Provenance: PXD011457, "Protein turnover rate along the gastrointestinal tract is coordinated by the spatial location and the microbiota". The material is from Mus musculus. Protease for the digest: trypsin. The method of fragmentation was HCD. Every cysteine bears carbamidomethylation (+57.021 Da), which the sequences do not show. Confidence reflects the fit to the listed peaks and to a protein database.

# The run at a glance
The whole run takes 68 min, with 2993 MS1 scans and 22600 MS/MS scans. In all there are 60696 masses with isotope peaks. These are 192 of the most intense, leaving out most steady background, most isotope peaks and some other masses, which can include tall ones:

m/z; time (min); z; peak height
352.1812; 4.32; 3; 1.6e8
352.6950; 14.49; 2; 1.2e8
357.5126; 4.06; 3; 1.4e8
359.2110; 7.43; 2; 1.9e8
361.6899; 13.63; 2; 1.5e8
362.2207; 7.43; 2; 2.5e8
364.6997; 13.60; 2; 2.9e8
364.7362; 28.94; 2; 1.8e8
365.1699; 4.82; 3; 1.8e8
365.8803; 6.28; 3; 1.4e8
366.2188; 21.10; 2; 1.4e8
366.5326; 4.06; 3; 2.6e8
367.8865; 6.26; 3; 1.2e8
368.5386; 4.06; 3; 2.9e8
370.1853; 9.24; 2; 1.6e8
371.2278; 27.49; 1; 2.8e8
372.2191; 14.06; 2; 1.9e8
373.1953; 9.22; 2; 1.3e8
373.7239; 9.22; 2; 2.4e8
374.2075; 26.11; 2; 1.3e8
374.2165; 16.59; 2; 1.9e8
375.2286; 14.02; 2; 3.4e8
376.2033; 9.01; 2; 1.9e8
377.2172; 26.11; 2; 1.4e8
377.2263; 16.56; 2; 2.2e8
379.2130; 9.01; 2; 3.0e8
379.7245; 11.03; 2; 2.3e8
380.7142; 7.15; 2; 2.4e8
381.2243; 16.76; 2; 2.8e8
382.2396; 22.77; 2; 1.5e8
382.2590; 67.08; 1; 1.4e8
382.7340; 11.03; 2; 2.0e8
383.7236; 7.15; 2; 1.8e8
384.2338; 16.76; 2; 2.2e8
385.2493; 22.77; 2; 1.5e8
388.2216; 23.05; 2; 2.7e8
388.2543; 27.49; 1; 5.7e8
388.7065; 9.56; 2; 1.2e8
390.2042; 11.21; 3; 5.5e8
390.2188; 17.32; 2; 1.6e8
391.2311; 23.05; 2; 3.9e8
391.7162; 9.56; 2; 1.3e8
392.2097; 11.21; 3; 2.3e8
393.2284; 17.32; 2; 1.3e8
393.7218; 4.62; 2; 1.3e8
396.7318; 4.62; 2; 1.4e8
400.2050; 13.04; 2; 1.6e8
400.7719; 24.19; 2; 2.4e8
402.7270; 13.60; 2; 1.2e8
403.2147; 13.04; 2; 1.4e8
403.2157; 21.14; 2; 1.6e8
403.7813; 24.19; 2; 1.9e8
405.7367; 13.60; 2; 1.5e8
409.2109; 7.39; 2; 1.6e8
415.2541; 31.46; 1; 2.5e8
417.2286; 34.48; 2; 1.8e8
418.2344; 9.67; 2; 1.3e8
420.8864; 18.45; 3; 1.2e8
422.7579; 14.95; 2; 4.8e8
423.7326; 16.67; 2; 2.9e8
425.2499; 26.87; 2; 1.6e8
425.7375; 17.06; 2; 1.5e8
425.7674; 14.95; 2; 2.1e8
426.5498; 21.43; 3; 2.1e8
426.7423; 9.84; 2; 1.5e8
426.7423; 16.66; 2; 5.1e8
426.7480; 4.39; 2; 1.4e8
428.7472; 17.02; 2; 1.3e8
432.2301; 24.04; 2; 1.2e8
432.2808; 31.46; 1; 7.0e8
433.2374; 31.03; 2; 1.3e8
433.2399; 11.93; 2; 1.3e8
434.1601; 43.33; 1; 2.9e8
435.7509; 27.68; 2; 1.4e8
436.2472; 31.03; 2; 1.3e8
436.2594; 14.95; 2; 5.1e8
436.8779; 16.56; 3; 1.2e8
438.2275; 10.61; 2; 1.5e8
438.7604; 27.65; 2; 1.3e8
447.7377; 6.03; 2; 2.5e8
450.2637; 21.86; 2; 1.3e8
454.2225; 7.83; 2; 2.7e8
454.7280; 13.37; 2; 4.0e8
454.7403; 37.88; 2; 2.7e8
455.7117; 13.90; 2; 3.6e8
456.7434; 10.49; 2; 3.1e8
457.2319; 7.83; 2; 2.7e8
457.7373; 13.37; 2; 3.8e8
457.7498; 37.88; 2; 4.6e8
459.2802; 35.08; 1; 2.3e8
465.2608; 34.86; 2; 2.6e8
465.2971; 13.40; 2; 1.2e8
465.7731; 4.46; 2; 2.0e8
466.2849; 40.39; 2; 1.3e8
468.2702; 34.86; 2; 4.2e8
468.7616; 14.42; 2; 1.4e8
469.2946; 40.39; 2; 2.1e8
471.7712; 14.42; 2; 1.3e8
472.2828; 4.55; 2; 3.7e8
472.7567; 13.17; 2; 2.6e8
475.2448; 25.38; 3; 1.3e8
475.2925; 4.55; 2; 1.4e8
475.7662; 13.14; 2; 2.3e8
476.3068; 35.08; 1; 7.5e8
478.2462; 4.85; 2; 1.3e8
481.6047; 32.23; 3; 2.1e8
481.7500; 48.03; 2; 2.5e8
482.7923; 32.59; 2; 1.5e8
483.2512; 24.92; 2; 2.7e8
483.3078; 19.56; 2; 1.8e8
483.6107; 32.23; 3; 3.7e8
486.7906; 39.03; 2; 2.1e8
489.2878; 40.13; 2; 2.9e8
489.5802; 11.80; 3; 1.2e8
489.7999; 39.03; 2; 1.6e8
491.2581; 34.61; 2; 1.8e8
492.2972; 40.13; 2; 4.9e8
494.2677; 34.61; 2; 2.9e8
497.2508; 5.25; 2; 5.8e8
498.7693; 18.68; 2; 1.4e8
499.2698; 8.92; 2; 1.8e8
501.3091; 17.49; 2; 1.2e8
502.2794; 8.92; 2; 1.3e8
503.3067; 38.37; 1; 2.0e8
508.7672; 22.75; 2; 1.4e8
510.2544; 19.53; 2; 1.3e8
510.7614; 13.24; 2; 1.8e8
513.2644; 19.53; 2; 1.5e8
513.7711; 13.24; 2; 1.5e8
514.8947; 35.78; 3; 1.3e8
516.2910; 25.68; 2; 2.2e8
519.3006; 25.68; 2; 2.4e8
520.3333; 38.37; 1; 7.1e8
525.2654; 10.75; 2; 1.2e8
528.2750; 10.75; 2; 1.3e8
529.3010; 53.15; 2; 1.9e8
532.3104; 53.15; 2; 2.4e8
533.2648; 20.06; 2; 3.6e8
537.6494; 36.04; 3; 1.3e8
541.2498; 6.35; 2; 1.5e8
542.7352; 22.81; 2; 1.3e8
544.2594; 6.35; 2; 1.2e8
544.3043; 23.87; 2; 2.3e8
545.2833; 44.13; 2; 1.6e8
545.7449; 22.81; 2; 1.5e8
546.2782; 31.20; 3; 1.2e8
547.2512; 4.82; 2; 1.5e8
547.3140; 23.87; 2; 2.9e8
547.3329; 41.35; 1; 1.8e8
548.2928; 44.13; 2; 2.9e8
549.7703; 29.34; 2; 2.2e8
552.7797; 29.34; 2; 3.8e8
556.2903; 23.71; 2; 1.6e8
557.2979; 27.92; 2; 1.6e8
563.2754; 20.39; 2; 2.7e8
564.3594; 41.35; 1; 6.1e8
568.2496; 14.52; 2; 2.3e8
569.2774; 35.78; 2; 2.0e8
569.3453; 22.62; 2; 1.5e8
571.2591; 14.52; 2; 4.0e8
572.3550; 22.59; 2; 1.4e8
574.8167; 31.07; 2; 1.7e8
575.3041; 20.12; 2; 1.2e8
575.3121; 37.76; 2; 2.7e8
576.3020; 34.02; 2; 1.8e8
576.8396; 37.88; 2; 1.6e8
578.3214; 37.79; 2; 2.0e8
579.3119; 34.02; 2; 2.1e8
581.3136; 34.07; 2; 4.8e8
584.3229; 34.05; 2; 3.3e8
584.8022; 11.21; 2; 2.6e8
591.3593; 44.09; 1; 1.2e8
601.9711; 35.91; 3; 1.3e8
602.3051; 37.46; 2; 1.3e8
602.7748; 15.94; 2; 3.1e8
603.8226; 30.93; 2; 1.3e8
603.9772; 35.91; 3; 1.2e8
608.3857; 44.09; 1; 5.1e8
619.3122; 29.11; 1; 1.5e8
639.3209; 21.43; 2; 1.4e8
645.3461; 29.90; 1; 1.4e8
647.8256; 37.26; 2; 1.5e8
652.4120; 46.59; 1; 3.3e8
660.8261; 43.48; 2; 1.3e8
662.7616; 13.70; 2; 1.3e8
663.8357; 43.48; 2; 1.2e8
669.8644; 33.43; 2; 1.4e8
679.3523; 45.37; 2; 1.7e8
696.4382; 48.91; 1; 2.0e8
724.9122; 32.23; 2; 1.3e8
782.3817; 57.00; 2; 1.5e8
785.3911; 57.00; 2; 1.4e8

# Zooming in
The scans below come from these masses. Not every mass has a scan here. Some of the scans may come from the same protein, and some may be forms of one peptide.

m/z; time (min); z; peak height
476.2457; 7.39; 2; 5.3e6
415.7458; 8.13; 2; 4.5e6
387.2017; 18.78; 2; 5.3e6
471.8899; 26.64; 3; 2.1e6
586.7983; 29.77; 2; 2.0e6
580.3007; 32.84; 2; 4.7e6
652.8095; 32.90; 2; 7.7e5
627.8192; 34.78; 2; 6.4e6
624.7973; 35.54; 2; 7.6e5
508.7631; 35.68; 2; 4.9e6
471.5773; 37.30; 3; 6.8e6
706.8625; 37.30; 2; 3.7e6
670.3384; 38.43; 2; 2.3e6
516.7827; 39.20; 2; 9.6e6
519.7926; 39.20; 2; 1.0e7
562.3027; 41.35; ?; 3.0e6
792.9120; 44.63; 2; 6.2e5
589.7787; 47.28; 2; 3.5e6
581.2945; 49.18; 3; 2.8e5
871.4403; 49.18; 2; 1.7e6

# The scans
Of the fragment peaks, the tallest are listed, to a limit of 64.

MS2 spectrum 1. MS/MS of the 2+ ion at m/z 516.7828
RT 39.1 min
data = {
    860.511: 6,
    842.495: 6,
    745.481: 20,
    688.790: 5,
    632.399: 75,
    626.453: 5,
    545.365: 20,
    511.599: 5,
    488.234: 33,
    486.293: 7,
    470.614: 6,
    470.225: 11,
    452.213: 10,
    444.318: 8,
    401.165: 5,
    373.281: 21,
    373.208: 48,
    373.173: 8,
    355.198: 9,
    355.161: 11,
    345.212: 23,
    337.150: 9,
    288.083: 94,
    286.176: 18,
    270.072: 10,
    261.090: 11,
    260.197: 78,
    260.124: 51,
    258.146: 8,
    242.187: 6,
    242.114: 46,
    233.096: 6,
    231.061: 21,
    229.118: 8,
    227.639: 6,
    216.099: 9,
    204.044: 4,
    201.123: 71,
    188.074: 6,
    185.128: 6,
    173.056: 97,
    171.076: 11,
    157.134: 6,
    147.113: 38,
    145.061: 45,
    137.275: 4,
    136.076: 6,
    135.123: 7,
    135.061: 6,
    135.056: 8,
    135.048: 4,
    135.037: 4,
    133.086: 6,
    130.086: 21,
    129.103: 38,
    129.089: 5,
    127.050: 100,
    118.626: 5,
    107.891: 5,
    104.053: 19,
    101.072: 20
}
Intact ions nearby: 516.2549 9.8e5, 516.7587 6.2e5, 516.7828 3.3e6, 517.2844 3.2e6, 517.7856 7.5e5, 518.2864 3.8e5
Labelled peaks: 147.113 [y1]; 260.197 [y2]; 373.281 [y3]; 444.318 [y4]; 545.365 [y5]; 632.399 [y6]; 745.481 [y7]; 860.511 [y8]; 173.056 [b2]; 288.083 [b3]; 401.165 [b4]; 129.103 [y1-H2O]; 130.086 [y1-NH3]; 242.187 [y2-H2O]; 842.495 [y8-H2O]; 270.072 [b3-H2O]; 145.061 [a2]; 373.173 [a4]; 157.134 [internal AI-CO]; 185.128 [internal AI]; 201.123 [internal LS]; 229.118 [internal DL]; 231.061 [internal DD]; 242.114 [internal STA-H2O]; 260.124 [internal STA]; 286.176 [internal TAI]; 373.208 [internal LSTA]
Ranking:
- GDDLSTAILK, probability 0.99

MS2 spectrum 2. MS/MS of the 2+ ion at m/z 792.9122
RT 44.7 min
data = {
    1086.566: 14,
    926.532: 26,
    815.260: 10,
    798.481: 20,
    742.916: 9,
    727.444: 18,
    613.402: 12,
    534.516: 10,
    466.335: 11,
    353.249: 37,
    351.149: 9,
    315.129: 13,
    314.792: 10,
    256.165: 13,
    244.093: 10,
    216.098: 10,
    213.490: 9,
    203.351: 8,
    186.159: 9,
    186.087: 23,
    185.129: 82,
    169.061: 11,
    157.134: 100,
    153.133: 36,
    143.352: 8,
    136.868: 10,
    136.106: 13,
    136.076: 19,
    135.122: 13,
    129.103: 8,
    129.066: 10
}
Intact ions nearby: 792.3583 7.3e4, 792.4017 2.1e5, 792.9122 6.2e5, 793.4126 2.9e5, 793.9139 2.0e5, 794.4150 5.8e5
Labelled peaks: 153.133 [y1]; 353.249 [y3]; 466.335 [y4]; 613.402 [y5]; 727.444 [y6]; 798.481 [y7]; 926.532 [y8]; 1086.566 [y9]; 185.129 [b2]; 256.165 [b3]; 135.122 [y1-H2O]; 136.106 [y1-NH3]; 157.134 [a2]; 186.087 [internal AN]; 216.098 [internal NE-CO]; 244.093 [internal NE]; 315.129 [internal ANE]
Ranking:
- AIANECQANFISIK[Label:13C(6)], probability 0.99

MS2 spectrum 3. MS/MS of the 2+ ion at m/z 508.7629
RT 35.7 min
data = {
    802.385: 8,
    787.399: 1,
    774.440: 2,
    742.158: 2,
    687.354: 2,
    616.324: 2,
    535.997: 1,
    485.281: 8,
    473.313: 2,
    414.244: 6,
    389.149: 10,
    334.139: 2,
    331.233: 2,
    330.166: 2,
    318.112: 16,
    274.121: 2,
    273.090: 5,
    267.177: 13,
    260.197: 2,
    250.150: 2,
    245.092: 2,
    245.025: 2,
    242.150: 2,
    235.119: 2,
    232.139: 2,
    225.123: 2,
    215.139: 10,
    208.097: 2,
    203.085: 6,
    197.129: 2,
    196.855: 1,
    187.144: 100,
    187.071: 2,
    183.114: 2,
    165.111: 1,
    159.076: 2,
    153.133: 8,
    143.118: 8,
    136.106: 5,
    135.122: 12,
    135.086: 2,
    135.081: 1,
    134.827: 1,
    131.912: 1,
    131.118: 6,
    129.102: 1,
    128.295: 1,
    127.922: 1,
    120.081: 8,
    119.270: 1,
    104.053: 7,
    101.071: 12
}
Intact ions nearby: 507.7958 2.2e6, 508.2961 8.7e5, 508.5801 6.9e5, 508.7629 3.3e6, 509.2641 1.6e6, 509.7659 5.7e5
Labelled peaks: 153.133 [y1]; 267.177 [y2]; 414.244 [y3]; 485.281 [y4]; 616.324 [y5]; 687.354 [y6]; 802.385 [y7]; 215.139 [b2]; 330.166 [b3]; 135.122 [y1-H2O]; 136.106 [y1-NH3]; 250.150 [y2-NH3]; 197.129 [b2-H2O]; 187.144 [a2]; 159.076 [internal DA-CO]; 187.071 [internal DA]; 203.085 [internal AM]; 274.121 [internal AMA]; 318.112 [internal DAM]; 389.149 [internal DAMA]; 104.053 [imm. M]; 120.081 [imm. F]
Ranking:
- TLDAMAFNK[Label:13C(6)], probability 0.99

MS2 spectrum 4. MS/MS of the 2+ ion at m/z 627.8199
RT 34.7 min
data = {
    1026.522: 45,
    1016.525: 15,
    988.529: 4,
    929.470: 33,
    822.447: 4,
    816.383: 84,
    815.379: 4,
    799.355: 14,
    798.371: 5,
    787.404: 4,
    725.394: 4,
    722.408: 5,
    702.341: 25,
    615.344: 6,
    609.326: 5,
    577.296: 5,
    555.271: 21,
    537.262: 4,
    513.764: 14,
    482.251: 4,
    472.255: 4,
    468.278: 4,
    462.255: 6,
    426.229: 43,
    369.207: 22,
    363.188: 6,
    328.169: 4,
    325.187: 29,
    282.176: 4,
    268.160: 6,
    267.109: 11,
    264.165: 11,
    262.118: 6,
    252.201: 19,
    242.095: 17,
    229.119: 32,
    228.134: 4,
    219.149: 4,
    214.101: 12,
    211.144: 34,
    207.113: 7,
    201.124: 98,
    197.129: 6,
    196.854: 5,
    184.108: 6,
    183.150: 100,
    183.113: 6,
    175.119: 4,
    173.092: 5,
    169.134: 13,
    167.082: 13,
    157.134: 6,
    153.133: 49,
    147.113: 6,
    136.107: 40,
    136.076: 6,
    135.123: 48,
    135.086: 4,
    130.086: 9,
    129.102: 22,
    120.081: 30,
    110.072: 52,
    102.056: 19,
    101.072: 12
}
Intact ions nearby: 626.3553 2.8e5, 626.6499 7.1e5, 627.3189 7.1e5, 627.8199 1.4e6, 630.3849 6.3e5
Labelled peaks: 153.133 [y1]; 282.176 [y2]; 369.207 [y3]; 426.229 [y4]; 555.271 [y5]; 702.341 [y6]; 816.383 [y7]; 929.470 [y8]; 1026.522 [y9]; 513.764 [y9^2+]; 229.119 [b2]; 135.123 [y1-H2O]; 136.107 [y1-NH3]; 264.165 [y2-H2O]; 537.262 [y5-H2O]; 798.371 [y7-H2O]; 799.355 [y7-NH3]; 201.124 [a2]; 183.150 [internal PL-CO]; 211.144 [internal PL]; 228.134 [internal LN]; 262.118 [internal NF]; 325.187 [internal PLN]; 472.255 [internal PLNF]; 102.056 [imm. E]; 120.081 [imm. F]
Ranking:
- VEPLNFEGSEK[Label:13C(6)], probability 0.99

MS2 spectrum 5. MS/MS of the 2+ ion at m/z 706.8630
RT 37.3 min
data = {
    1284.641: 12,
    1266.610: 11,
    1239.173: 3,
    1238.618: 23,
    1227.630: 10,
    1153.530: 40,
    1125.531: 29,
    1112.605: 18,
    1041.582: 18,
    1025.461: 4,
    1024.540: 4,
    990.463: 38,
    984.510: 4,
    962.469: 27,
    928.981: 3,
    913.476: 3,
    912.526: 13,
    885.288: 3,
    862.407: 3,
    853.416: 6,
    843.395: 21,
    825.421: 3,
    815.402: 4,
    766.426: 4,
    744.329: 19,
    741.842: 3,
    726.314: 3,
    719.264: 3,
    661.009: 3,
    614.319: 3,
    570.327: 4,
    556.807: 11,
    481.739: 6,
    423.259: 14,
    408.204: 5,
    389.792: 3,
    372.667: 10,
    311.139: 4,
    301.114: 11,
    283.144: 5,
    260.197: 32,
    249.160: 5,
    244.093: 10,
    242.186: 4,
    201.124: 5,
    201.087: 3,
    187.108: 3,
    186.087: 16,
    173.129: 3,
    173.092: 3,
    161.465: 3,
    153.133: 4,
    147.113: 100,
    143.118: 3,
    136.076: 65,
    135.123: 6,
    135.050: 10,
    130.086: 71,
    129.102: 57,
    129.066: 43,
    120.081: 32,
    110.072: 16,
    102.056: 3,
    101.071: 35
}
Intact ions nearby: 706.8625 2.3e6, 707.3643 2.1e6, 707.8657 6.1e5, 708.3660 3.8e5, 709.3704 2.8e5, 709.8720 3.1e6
Labelled peaks: 147.113 [y1]; 260.197 [y2]; 423.259 [y3]; 570.327 [y4]; 912.526 [y7]; 1041.582 [y8]; 1112.605 [y9]; 556.807 [y9^2+]; 1227.630 [y10]; 614.319 [y10^2+]; 1284.641 [y11]; 129.066 [b2]; 186.087 [b3]; 301.114 [b4]; 744.329 [b8]; 372.667 [b8^2+]; 843.395 [b9]; 990.463 [b10]; 1153.530 [b11]; 1266.610 [b12]; 129.102 [y1-H2O]; 130.086 [y1-NH3]; 242.186 [y2-H2O]; 1024.540 [y8-NH3]; 726.314 [b8-H2O]; 101.071 [a2]; 815.402 [a9]; 962.469 [a10]; 1125.531 [a11]; 1238.618 [a12]; 173.092 [internal AE-CO]; 201.087 [internal AE]; 244.093 [internal AGD]; 283.144 [internal FY-CO]; 311.139 [internal FY]; 102.056 [imm. E]; 120.081 [imm. F]; 136.076 [imm. Y]
Ranking:
- GAGDAESRVFYLK, probability 0.99

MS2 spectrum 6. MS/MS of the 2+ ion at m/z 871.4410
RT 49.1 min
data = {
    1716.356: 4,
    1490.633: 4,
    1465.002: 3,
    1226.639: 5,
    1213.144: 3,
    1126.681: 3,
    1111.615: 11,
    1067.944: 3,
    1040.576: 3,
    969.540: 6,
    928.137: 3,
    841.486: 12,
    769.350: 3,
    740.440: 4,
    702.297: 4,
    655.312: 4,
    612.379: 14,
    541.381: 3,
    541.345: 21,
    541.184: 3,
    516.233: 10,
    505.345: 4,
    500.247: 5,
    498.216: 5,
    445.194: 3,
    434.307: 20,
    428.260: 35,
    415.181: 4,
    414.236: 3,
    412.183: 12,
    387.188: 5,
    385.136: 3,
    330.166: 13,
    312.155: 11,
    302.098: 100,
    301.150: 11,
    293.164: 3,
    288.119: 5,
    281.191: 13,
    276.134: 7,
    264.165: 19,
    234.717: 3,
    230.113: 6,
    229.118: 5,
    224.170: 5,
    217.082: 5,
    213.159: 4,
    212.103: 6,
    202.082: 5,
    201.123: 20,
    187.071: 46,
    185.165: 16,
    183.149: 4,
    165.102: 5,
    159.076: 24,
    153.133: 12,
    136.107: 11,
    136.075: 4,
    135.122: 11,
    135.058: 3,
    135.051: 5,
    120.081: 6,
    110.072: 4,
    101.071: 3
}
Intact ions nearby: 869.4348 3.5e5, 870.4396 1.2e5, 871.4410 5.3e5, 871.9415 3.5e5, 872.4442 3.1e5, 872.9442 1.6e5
Labelled peaks: 153.133 [y1]; 281.191 [y2]; 428.260 [y3]; 541.345 [y4]; 612.379 [y5]; 740.440 [y6]; 841.486 [y7]; 969.540 [y8]; 1040.576 [y9]; 1111.615 [y10]; 1226.639 [y11]; 187.071 [b2]; 302.098 [b3]; 415.181 [b4]; 516.233 [b5]; 702.297 [b7]; 135.122 [y1-H2O]; 136.107 [y1-NH3]; 264.165 [y2-NH3]; 498.216 [b5-H2O]; 159.076 [a2]; 387.188 [a4]; 201.123 [internal DL-CO]; 212.103 [internal QT-H2O]; 217.082 [internal TD]; 229.118 [internal DL]; 230.113 [internal QT]; 276.134 [internal FQ]; 288.119 [internal TDA]; 301.150 [internal AQT]; 312.155 [internal DLT-H2O]; 330.166 [internal DLT]; 414.236 [internal TQAL]; 445.194 [internal DLTD]; 101.071 [imm. Q]; 120.081 [imm. F]
Ranking:
- DADLTDAAQTQALFQK[Label:13C(6)], probability 0.99

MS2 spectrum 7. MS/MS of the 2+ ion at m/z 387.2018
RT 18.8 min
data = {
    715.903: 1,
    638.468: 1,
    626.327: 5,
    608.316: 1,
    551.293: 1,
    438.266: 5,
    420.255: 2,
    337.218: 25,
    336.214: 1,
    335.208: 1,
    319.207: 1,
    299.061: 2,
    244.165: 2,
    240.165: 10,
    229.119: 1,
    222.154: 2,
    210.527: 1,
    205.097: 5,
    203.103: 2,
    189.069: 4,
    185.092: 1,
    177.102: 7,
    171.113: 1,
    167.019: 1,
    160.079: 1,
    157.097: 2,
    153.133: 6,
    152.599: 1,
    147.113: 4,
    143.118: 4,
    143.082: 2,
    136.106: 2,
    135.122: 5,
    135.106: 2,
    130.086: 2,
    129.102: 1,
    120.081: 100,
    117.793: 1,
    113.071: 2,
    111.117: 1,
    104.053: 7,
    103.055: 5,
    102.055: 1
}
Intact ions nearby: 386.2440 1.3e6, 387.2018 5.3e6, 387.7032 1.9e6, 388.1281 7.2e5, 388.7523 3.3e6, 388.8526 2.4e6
Labelled peaks: 153.133 [y1]; 240.165 [y2]; 337.218 [y3]; 438.266 [y4]; 626.327 [y6]; 205.097 [b2]; 135.122 [y1-H2O]; 136.106 [y1-NH3]; 222.154 [y2-H2O]; 319.207 [y3-H2O]; 420.255 [y4-H2O]; 551.293 [y5-H2O]; 608.316 [y6-H2O]; 177.102 [a2]; 157.097 [internal PS-CO]; 185.092 [internal PS]; 189.069 [internal GM]; 104.053 [imm. M]; 120.081 [imm. F]
Ranking:
- FGMTPSK[Label:13C(6)], probability 0.99

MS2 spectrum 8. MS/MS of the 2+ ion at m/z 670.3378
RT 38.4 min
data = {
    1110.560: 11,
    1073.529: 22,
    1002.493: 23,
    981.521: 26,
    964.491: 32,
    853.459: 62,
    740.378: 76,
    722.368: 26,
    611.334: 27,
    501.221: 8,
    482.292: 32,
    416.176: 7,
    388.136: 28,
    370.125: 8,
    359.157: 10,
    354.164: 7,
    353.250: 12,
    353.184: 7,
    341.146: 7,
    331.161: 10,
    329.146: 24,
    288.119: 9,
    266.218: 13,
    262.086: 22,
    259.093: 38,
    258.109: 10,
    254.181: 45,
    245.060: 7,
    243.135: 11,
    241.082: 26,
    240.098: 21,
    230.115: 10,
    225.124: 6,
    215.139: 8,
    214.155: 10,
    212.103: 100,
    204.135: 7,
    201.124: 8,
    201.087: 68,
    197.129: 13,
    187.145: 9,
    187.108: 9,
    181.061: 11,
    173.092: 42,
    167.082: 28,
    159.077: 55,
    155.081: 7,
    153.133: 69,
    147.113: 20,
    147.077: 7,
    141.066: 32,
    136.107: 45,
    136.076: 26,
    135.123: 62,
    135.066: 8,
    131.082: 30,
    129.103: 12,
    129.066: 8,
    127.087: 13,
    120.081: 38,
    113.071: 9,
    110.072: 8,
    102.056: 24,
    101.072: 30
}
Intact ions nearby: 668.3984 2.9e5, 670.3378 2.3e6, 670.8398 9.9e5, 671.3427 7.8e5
Labelled peaks: 153.133 [y1]; 254.181 [y2]; 353.250 [y3]; 482.292 [y4]; 611.334 [y5]; 740.378 [y6]; 853.459 [y7]; 981.521 [y8]; 1110.560 [y9]; 159.077 [b2]; 230.115 [b3]; 359.157 [b4]; 135.123 [y1-H2O]; 136.107 [y1-NH3]; 722.368 [y6-H2O]; 964.491 [y8-NH3]; 141.066 [b2-H2O]; 212.103 [b3-H2O]; 341.146 [b4-H2O]; 131.082 [a2]; 331.161 [a4]; 173.092 [internal AE-CO]; 201.087 [internal AE]; 201.124 [internal VT]; 215.139 [internal IE-CO]; 225.124 [internal IE-H2O]; 240.098 [internal EQ-H2O]; 241.082 [internal EE-H2O]; 243.135 [internal IE]; 258.109 [internal EQ]; 259.093 [internal EE]; 288.119 [internal SAE]; 329.146 [internal AEQ]; 370.125 [internal EEE-H2O]; 388.136 [internal EEE]; 416.176 [internal SAEQ]; 501.221 [internal IEEE]; 101.072 [imm. Q]; 102.056 [imm. E]
Ranking:
- ASAEQIEEEVTK[Label:13C(6)], probability 0.99

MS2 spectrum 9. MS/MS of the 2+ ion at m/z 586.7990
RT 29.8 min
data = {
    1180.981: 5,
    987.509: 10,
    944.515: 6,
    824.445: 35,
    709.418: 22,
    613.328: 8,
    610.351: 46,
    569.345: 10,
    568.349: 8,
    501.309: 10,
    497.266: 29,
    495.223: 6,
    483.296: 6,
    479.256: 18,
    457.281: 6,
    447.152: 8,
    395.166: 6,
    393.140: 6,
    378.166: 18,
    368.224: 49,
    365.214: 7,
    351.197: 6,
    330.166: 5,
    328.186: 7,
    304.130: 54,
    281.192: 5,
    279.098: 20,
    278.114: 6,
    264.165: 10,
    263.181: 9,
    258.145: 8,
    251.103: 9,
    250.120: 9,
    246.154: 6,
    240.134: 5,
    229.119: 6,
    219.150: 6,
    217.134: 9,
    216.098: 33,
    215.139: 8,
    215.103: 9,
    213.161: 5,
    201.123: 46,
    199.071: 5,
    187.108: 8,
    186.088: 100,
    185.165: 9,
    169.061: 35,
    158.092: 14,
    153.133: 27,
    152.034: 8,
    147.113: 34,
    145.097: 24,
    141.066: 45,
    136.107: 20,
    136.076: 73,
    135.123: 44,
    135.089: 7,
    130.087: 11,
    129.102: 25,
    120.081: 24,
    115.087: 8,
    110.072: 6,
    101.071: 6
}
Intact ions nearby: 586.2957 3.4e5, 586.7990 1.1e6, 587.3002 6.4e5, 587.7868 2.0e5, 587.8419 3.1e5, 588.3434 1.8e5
Labelled peaks: 153.133 [y1]; 281.192 [y2]; 368.224 [y3]; 497.266 [y4]; 610.351 [y5]; 709.418 [y6]; 824.445 [y7]; 987.509 [y8]; 186.088 [b2]; 135.123 [y1-H2O]; 136.107 [y1-NH3]; 263.181 [y2-H2O]; 264.165 [y2-NH3]; 351.197 [y3-NH3]; 479.256 [y4-H2O]; 169.061 [b2-NH3]; 447.152 [b4-NH3]; 158.092 [a2]; 185.165 [internal VL-CO]; 187.108 [internal DV-CO]; 213.161 [internal VL]; 215.103 [internal DV]; 216.098 [internal SQ]; 250.120 [internal NY-CO]; 251.103 [internal YD-CO]; 278.114 [internal NY]; 279.098 [internal YD]; 328.186 [internal DVL]; 330.166 [internal LES]; 378.166 [internal YDV]; 393.140 [internal NYD]; 101.071 [imm. Q]; 136.076 [imm. Y]
Ranking:
- ANYDVLESQK[Label:13C(6)], probability 0.99

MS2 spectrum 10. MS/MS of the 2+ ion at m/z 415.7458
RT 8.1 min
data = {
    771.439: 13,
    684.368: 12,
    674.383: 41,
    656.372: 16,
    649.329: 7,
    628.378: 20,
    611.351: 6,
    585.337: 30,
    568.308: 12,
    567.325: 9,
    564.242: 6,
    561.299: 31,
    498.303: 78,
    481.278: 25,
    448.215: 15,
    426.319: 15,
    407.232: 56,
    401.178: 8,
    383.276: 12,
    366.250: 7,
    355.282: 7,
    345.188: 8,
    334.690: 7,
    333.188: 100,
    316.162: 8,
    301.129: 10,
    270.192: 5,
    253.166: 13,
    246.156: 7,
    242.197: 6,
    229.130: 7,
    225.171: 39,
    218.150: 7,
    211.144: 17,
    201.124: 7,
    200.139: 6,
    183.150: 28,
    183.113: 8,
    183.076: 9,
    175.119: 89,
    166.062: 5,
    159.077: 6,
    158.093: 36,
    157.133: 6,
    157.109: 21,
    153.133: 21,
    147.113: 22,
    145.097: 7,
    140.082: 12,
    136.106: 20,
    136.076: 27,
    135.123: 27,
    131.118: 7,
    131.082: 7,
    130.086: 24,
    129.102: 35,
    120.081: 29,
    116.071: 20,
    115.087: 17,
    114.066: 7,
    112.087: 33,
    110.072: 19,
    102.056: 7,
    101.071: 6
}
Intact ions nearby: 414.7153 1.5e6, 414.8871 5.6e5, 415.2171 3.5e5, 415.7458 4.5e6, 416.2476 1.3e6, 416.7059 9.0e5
Labelled peaks: 175.119 [y1]; 246.156 [y2]; 333.188 [y3]; 448.215 [y4]; 561.299 [y5]; 674.383 [y6]; 270.192 [b2]; 383.276 [b3]; 498.303 [b4]; 585.337 [b5]; 656.372 [b6]; 157.109 [y1-H2O]; 158.093 [y1-NH3]; 229.130 [y2-NH3]; 316.162 [y3-NH3]; 253.166 [b2-NH3]; 366.250 [b3-NH3]; 481.278 [b4-NH3]; 567.325 [b5-H2O]; 568.308 [b5-NH3]; 242.197 [a2]; 355.282 [a3]; 628.378 [a6]; 407.232 [parent-NH3^2+]; 131.082 [internal SA-CO]; 159.077 [internal SA]; 112.087 [imm. R-NH3]
Ranking:
- RIIDSAR, probability 0.90
- RLLDSAR, probability 0.05

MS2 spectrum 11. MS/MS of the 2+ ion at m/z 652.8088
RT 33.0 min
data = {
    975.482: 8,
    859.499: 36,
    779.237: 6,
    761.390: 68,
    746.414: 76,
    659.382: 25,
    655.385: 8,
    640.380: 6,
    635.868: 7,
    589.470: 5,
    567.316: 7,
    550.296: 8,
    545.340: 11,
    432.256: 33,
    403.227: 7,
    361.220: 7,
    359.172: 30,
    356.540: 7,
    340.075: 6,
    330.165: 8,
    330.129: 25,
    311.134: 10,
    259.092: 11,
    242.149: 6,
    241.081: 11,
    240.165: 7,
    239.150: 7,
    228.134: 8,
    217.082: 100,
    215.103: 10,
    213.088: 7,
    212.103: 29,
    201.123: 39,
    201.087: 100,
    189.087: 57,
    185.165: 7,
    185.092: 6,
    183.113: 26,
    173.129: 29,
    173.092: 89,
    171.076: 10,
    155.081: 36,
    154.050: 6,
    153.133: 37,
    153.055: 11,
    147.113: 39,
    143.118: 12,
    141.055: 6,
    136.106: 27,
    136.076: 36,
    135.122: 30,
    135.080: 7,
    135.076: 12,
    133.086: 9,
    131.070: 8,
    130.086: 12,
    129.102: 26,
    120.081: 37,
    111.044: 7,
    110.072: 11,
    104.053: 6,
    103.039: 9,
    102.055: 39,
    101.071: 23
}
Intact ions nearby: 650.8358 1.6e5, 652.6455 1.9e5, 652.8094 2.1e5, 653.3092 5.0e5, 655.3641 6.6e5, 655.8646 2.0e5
Labelled peaks: 153.133 [y1]; 240.165 [y2]; 403.227 [y3]; 550.296 [y4]; 761.390 [y6]; 975.482 [y8]; 201.087 [b2]; 330.129 [b3]; 135.122 [y1-H2O]; 136.106 [y1-NH3]; 173.092 [a2]; 359.172 [internal PNF]; 102.055 [imm. E]; 120.081 [imm. F]; 136.076 [imm. Y]
Ranking:
- AEEVDPNFYSK[Label:13C(6)], probability 0.99

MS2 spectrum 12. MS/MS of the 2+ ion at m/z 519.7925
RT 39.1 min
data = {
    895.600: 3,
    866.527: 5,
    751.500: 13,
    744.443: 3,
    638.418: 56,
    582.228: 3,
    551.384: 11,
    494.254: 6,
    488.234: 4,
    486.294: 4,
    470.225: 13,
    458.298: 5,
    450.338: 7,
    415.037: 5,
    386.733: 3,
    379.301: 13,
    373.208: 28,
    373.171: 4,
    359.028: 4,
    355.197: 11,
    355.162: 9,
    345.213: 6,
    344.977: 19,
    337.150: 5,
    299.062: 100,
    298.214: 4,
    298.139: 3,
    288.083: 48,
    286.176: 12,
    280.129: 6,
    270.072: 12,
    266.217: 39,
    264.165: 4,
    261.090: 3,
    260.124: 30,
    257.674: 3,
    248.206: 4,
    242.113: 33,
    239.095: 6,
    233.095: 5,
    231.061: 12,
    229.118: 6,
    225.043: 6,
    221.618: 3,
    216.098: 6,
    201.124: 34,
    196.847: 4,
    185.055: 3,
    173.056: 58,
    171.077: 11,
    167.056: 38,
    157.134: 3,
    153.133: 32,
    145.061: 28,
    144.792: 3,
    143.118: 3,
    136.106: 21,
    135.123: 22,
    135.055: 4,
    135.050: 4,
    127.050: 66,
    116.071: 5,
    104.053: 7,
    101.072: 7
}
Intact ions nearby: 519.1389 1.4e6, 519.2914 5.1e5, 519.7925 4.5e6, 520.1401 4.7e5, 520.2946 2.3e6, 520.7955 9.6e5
Relative to scan 1, this peptide measures about 6.02 Da heavier. The peaks in common include scan 1's b2 and b3. Shifted by that mass: that scan's y1 to 153.133, y2 to 266.217, y3 to 379.301, y4 to 450.338, y5 to 551.384.
Labelled peaks: 153.133 [y1]; 266.217 [y2]; 379.301 [y3]; 450.338 [y4]; 551.384 [y5]; 638.418 [y6]; 751.500 [y7]; 866.527 [y8]; 173.056 [b2]; 288.083 [b3]; 135.123 [y1-H2O]; 136.106 [y1-NH3]; 248.206 [y2-H2O]; 270.072 [b3-H2O]; 145.061 [a2]; 242.113 [internal STA-H2O]; 260.124 [internal STA]; 286.176 [internal TAI]; 298.214 [internal AIL]; 373.208 [internal LSTA]
Ranking:
- GDDLSTAILK[Label:13C(6)], probability 0.99

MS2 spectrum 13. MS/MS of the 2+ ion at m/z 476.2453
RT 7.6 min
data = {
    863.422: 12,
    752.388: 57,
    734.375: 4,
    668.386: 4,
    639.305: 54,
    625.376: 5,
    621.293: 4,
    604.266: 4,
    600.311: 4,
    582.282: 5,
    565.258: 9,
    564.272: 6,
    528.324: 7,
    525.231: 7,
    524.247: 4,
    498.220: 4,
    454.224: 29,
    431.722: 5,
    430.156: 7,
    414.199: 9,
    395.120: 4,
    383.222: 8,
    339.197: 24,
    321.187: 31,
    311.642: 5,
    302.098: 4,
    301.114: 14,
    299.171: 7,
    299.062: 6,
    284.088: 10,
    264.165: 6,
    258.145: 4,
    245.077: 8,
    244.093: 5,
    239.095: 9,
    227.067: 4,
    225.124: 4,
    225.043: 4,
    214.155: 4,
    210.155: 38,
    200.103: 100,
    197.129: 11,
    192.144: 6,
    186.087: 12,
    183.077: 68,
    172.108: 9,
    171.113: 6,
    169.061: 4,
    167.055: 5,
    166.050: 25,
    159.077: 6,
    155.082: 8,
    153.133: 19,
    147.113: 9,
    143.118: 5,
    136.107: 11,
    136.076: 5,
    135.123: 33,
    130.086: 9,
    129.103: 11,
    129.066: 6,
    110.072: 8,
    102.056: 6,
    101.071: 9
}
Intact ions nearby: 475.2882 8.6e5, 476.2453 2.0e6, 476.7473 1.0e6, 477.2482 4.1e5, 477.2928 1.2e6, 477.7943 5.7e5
Labelled peaks: 153.133 [y1]; 210.155 [y2]; 339.197 [y3]; 454.224 [y4]; 582.282 [y5]; 639.305 [y6]; 752.388 [y7]; 200.103 [b2]; 135.123 [y1-H2O]; 136.107 [y1-NH3]; 192.144 [y2-H2O]; 321.187 [y3-H2O]; 564.272 [y5-H2O]; 565.258 [y5-NH3]; 621.293 [y6-H2O]; 311.642 [y6-NH3^2+]; 734.375 [y7-H2O]; 863.422 [y8-NH3]; 431.722 [y8-H2O^2+]; 183.077 [b2-NH3]; 172.108 [a2]; 143.118 [internal LG-CO]; 171.113 [internal LG]; 186.087 [internal GQ]; 227.067 [internal DE-H2O]; 244.093 [internal QD]; 245.077 [internal DE]; 284.088 [internal DEG-H2O]; 299.171 [internal QLG]; 301.114 [internal GQD]; 302.098 [internal DEG]; 414.199 [internal LGQD]; 430.156 [internal GQDE]; 101.071 [imm. Q]; 102.056 [imm. E]
Ranking:
- AQLGQDEGK[Label:13C(6)], probability 0.99

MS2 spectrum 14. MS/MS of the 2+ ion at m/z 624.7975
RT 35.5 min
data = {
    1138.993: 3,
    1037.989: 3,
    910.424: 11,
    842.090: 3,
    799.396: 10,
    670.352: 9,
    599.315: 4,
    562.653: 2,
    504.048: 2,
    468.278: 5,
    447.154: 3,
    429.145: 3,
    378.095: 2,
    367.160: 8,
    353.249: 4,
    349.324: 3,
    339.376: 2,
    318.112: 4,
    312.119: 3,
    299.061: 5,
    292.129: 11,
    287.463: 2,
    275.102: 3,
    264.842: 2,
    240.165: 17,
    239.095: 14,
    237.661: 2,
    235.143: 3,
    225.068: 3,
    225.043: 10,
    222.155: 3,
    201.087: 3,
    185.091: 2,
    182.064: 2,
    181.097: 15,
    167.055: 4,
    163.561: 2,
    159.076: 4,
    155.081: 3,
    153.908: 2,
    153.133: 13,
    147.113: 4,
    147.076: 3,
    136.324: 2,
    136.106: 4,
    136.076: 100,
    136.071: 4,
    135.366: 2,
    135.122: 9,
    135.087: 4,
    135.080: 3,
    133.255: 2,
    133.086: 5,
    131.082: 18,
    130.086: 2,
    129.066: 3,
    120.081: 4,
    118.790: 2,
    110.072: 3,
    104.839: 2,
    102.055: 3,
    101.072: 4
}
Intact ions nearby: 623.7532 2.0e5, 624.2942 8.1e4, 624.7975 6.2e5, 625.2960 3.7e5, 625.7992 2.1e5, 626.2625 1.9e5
Labelled peaks: 153.133 [y1]; 240.165 [y2]; 353.249 [y3]; 468.278 [y4]; 599.315 [y5]; 670.352 [y6]; 799.396 [y7]; 159.076 [b2]; 135.122 [y1-H2O]; 136.106 [y1-NH3]; 222.155 [y2-H2O]; 910.424 [y8-NH3]; 131.082 [a2]; 201.087 [internal EA]; 292.129 [internal YQ]; 318.112 [internal AMD]; 447.154 [internal EAMD]; 101.072 [imm. Q]; 102.055 [imm. E]; 136.076 [imm. Y]
Ranking:
- SAYQEAMDISK[Label:13C(6)], probability 0.99

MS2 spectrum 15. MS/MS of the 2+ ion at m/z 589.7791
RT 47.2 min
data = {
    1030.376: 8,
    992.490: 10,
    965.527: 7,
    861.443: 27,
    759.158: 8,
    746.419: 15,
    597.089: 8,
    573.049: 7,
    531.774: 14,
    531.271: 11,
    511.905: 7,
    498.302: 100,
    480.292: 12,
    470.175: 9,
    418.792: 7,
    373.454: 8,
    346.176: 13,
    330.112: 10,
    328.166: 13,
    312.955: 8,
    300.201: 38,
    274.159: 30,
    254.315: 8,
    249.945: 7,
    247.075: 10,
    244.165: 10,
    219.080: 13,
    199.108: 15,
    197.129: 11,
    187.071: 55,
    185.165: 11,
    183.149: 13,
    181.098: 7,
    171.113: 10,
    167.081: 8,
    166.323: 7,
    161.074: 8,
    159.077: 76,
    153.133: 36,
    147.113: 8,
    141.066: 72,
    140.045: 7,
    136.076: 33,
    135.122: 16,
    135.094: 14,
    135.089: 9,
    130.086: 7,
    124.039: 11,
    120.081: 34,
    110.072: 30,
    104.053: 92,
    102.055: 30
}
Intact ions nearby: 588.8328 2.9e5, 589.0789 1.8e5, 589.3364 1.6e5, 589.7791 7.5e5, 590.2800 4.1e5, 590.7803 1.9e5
Labelled peaks: 153.133 [y1]; 300.201 [y2]; 498.302 [y4]; 746.419 [y6]; 861.443 [y7]; 992.490 [y8]; 187.071 [b2]; 135.122 [y1-H2O]; 480.292 [y4-H2O]; 159.077 [a2]; 171.113 [internal PT-CO]; 181.098 [internal PT-H2O]; 199.108 [internal PT]; 219.080 [internal MD-CO]; 247.075 [internal MD]; 328.166 [internal TFP-H2O]; 346.176 [internal TFP]; 102.055 [imm. E]; 104.053 [imm. M]; 120.081 [imm. F]
Ranking:
- GEMDTFPTFK[Label:13C(6)], probability 0.99

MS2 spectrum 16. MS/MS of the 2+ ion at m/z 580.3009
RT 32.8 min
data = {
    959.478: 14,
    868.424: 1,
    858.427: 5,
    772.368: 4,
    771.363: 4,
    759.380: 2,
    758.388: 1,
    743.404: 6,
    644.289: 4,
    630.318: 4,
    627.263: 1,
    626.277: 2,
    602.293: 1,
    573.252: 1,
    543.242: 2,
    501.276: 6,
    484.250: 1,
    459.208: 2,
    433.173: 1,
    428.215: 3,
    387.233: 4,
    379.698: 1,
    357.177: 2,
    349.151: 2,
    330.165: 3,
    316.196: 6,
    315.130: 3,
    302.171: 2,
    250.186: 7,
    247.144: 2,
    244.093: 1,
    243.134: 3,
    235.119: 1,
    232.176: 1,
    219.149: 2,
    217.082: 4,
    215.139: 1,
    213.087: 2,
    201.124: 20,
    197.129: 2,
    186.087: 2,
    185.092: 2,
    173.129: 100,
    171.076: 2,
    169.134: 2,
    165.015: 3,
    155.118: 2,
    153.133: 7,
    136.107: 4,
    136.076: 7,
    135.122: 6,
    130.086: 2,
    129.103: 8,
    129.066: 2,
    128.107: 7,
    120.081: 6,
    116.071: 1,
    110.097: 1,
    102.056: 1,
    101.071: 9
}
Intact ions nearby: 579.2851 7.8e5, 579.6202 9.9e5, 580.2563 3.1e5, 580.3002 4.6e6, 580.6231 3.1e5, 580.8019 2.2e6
Labelled peaks: 153.133 [y1]; 316.196 [y2]; 387.233 [y3]; 501.276 [y4]; 630.318 [y5]; 743.404 [y6]; 858.427 [y7]; 959.478 [y8]; 201.124 [b2]; 302.171 [b3]; 135.122 [y1-H2O]; 136.107 [y1-NH3]; 484.250 [y4-NH3]; 173.129 [a2]; 186.087 [internal NA]; 215.139 [internal LE-CO]; 217.082 [internal TD]; 243.134 [internal LE]; 244.093 [internal EN]; 315.130 [internal ENA]; 330.165 [internal TDL]; 349.151 [internal NAY]; 357.177 [internal LEN]; 428.215 [internal LENA]; 459.208 [internal TDLE]; 102.056 [imm. E]; 136.076 [imm. Y]
Ranking:
- TVTDLENAYK[Label:13C(6)], probability 0.99

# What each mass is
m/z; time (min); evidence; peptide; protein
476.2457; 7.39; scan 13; AQLGQDEGK[Label:13C(6)]; Hars1
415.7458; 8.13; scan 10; RIIDSAR; Sfn (or a close relative)
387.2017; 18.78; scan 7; FGMTPSK[Label:13C(6)]; Vcp
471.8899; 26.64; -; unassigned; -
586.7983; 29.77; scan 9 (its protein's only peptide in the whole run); ANYDVLESQK[Label:13C(6)]; Psmd9 (rests on one peptide)
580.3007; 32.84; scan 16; TVTDLENAYK[Label:13C(6)]; Hexb
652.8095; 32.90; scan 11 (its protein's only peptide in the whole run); AEEVDPNFYSK[Label:13C(6)]; Rmdn1 (rests on one peptide)
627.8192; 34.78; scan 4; VEPLNFEGSEK[Label:13C(6)]; Hexb
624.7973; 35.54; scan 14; SAYQEAMDISK[Label:13C(6)]; Sfn
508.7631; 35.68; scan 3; TLDAMAFNK[Label:13C(6)]; Hexb
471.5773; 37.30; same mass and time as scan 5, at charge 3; GAGDAESRVFYLK; Sfn
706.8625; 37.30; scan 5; GAGDAESRVFYLK; Sfn
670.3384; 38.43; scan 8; ASAEQIEEEVTK[Label:13C(6)]; Hars1
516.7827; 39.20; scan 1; GDDLSTAILK; Vcp
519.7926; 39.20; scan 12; GDDLSTAILK[Label:13C(6)]; Vcp
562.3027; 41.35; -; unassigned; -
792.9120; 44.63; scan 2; AIANECQANFISIK[Label:13C(6)]; Vcp
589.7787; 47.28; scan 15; GEMDTFPTFK[Label:13C(6)]; Atp5pf
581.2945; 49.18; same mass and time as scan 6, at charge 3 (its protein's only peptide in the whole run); DADLTDAAQTQALFQK[Label:13C(6)]; Gfus (rests on one peptide)
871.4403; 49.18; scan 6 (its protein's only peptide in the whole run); DADLTDAAQTQALFQK[Label:13C(6)]; Gfus (rests on one peptide)

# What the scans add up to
- Scans 1, 2, 7 and 12: 3 peptides of Transitional endoplasmic reticulum ATPase (Vcp, Q01853). These scans cover residues 9-18, 506-512 and 530-543 of its 806 residues.
- Scans 3, 4 and 16: 3 peptides of Beta-hexosaminidase subunit beta (Hexb, P20060). These scans cover residues 201-209, 445-455 and 497-506 of its 536 residues.
- Scans 5, 10 and 14: 3 peptides of 14-3-3 protein sigma (Sfn, O70456). These scans cover residues 110-122 and 142-159 of its 248 residues. 1 of the peptides could also come from a close relative.
- Scans 8 and 13: 2 peptides of Histidine--tRNA ligase, cytoplasmic (Hars1, Q61035). These scans cover residues 26-37 and 43-51 of its 509 residues.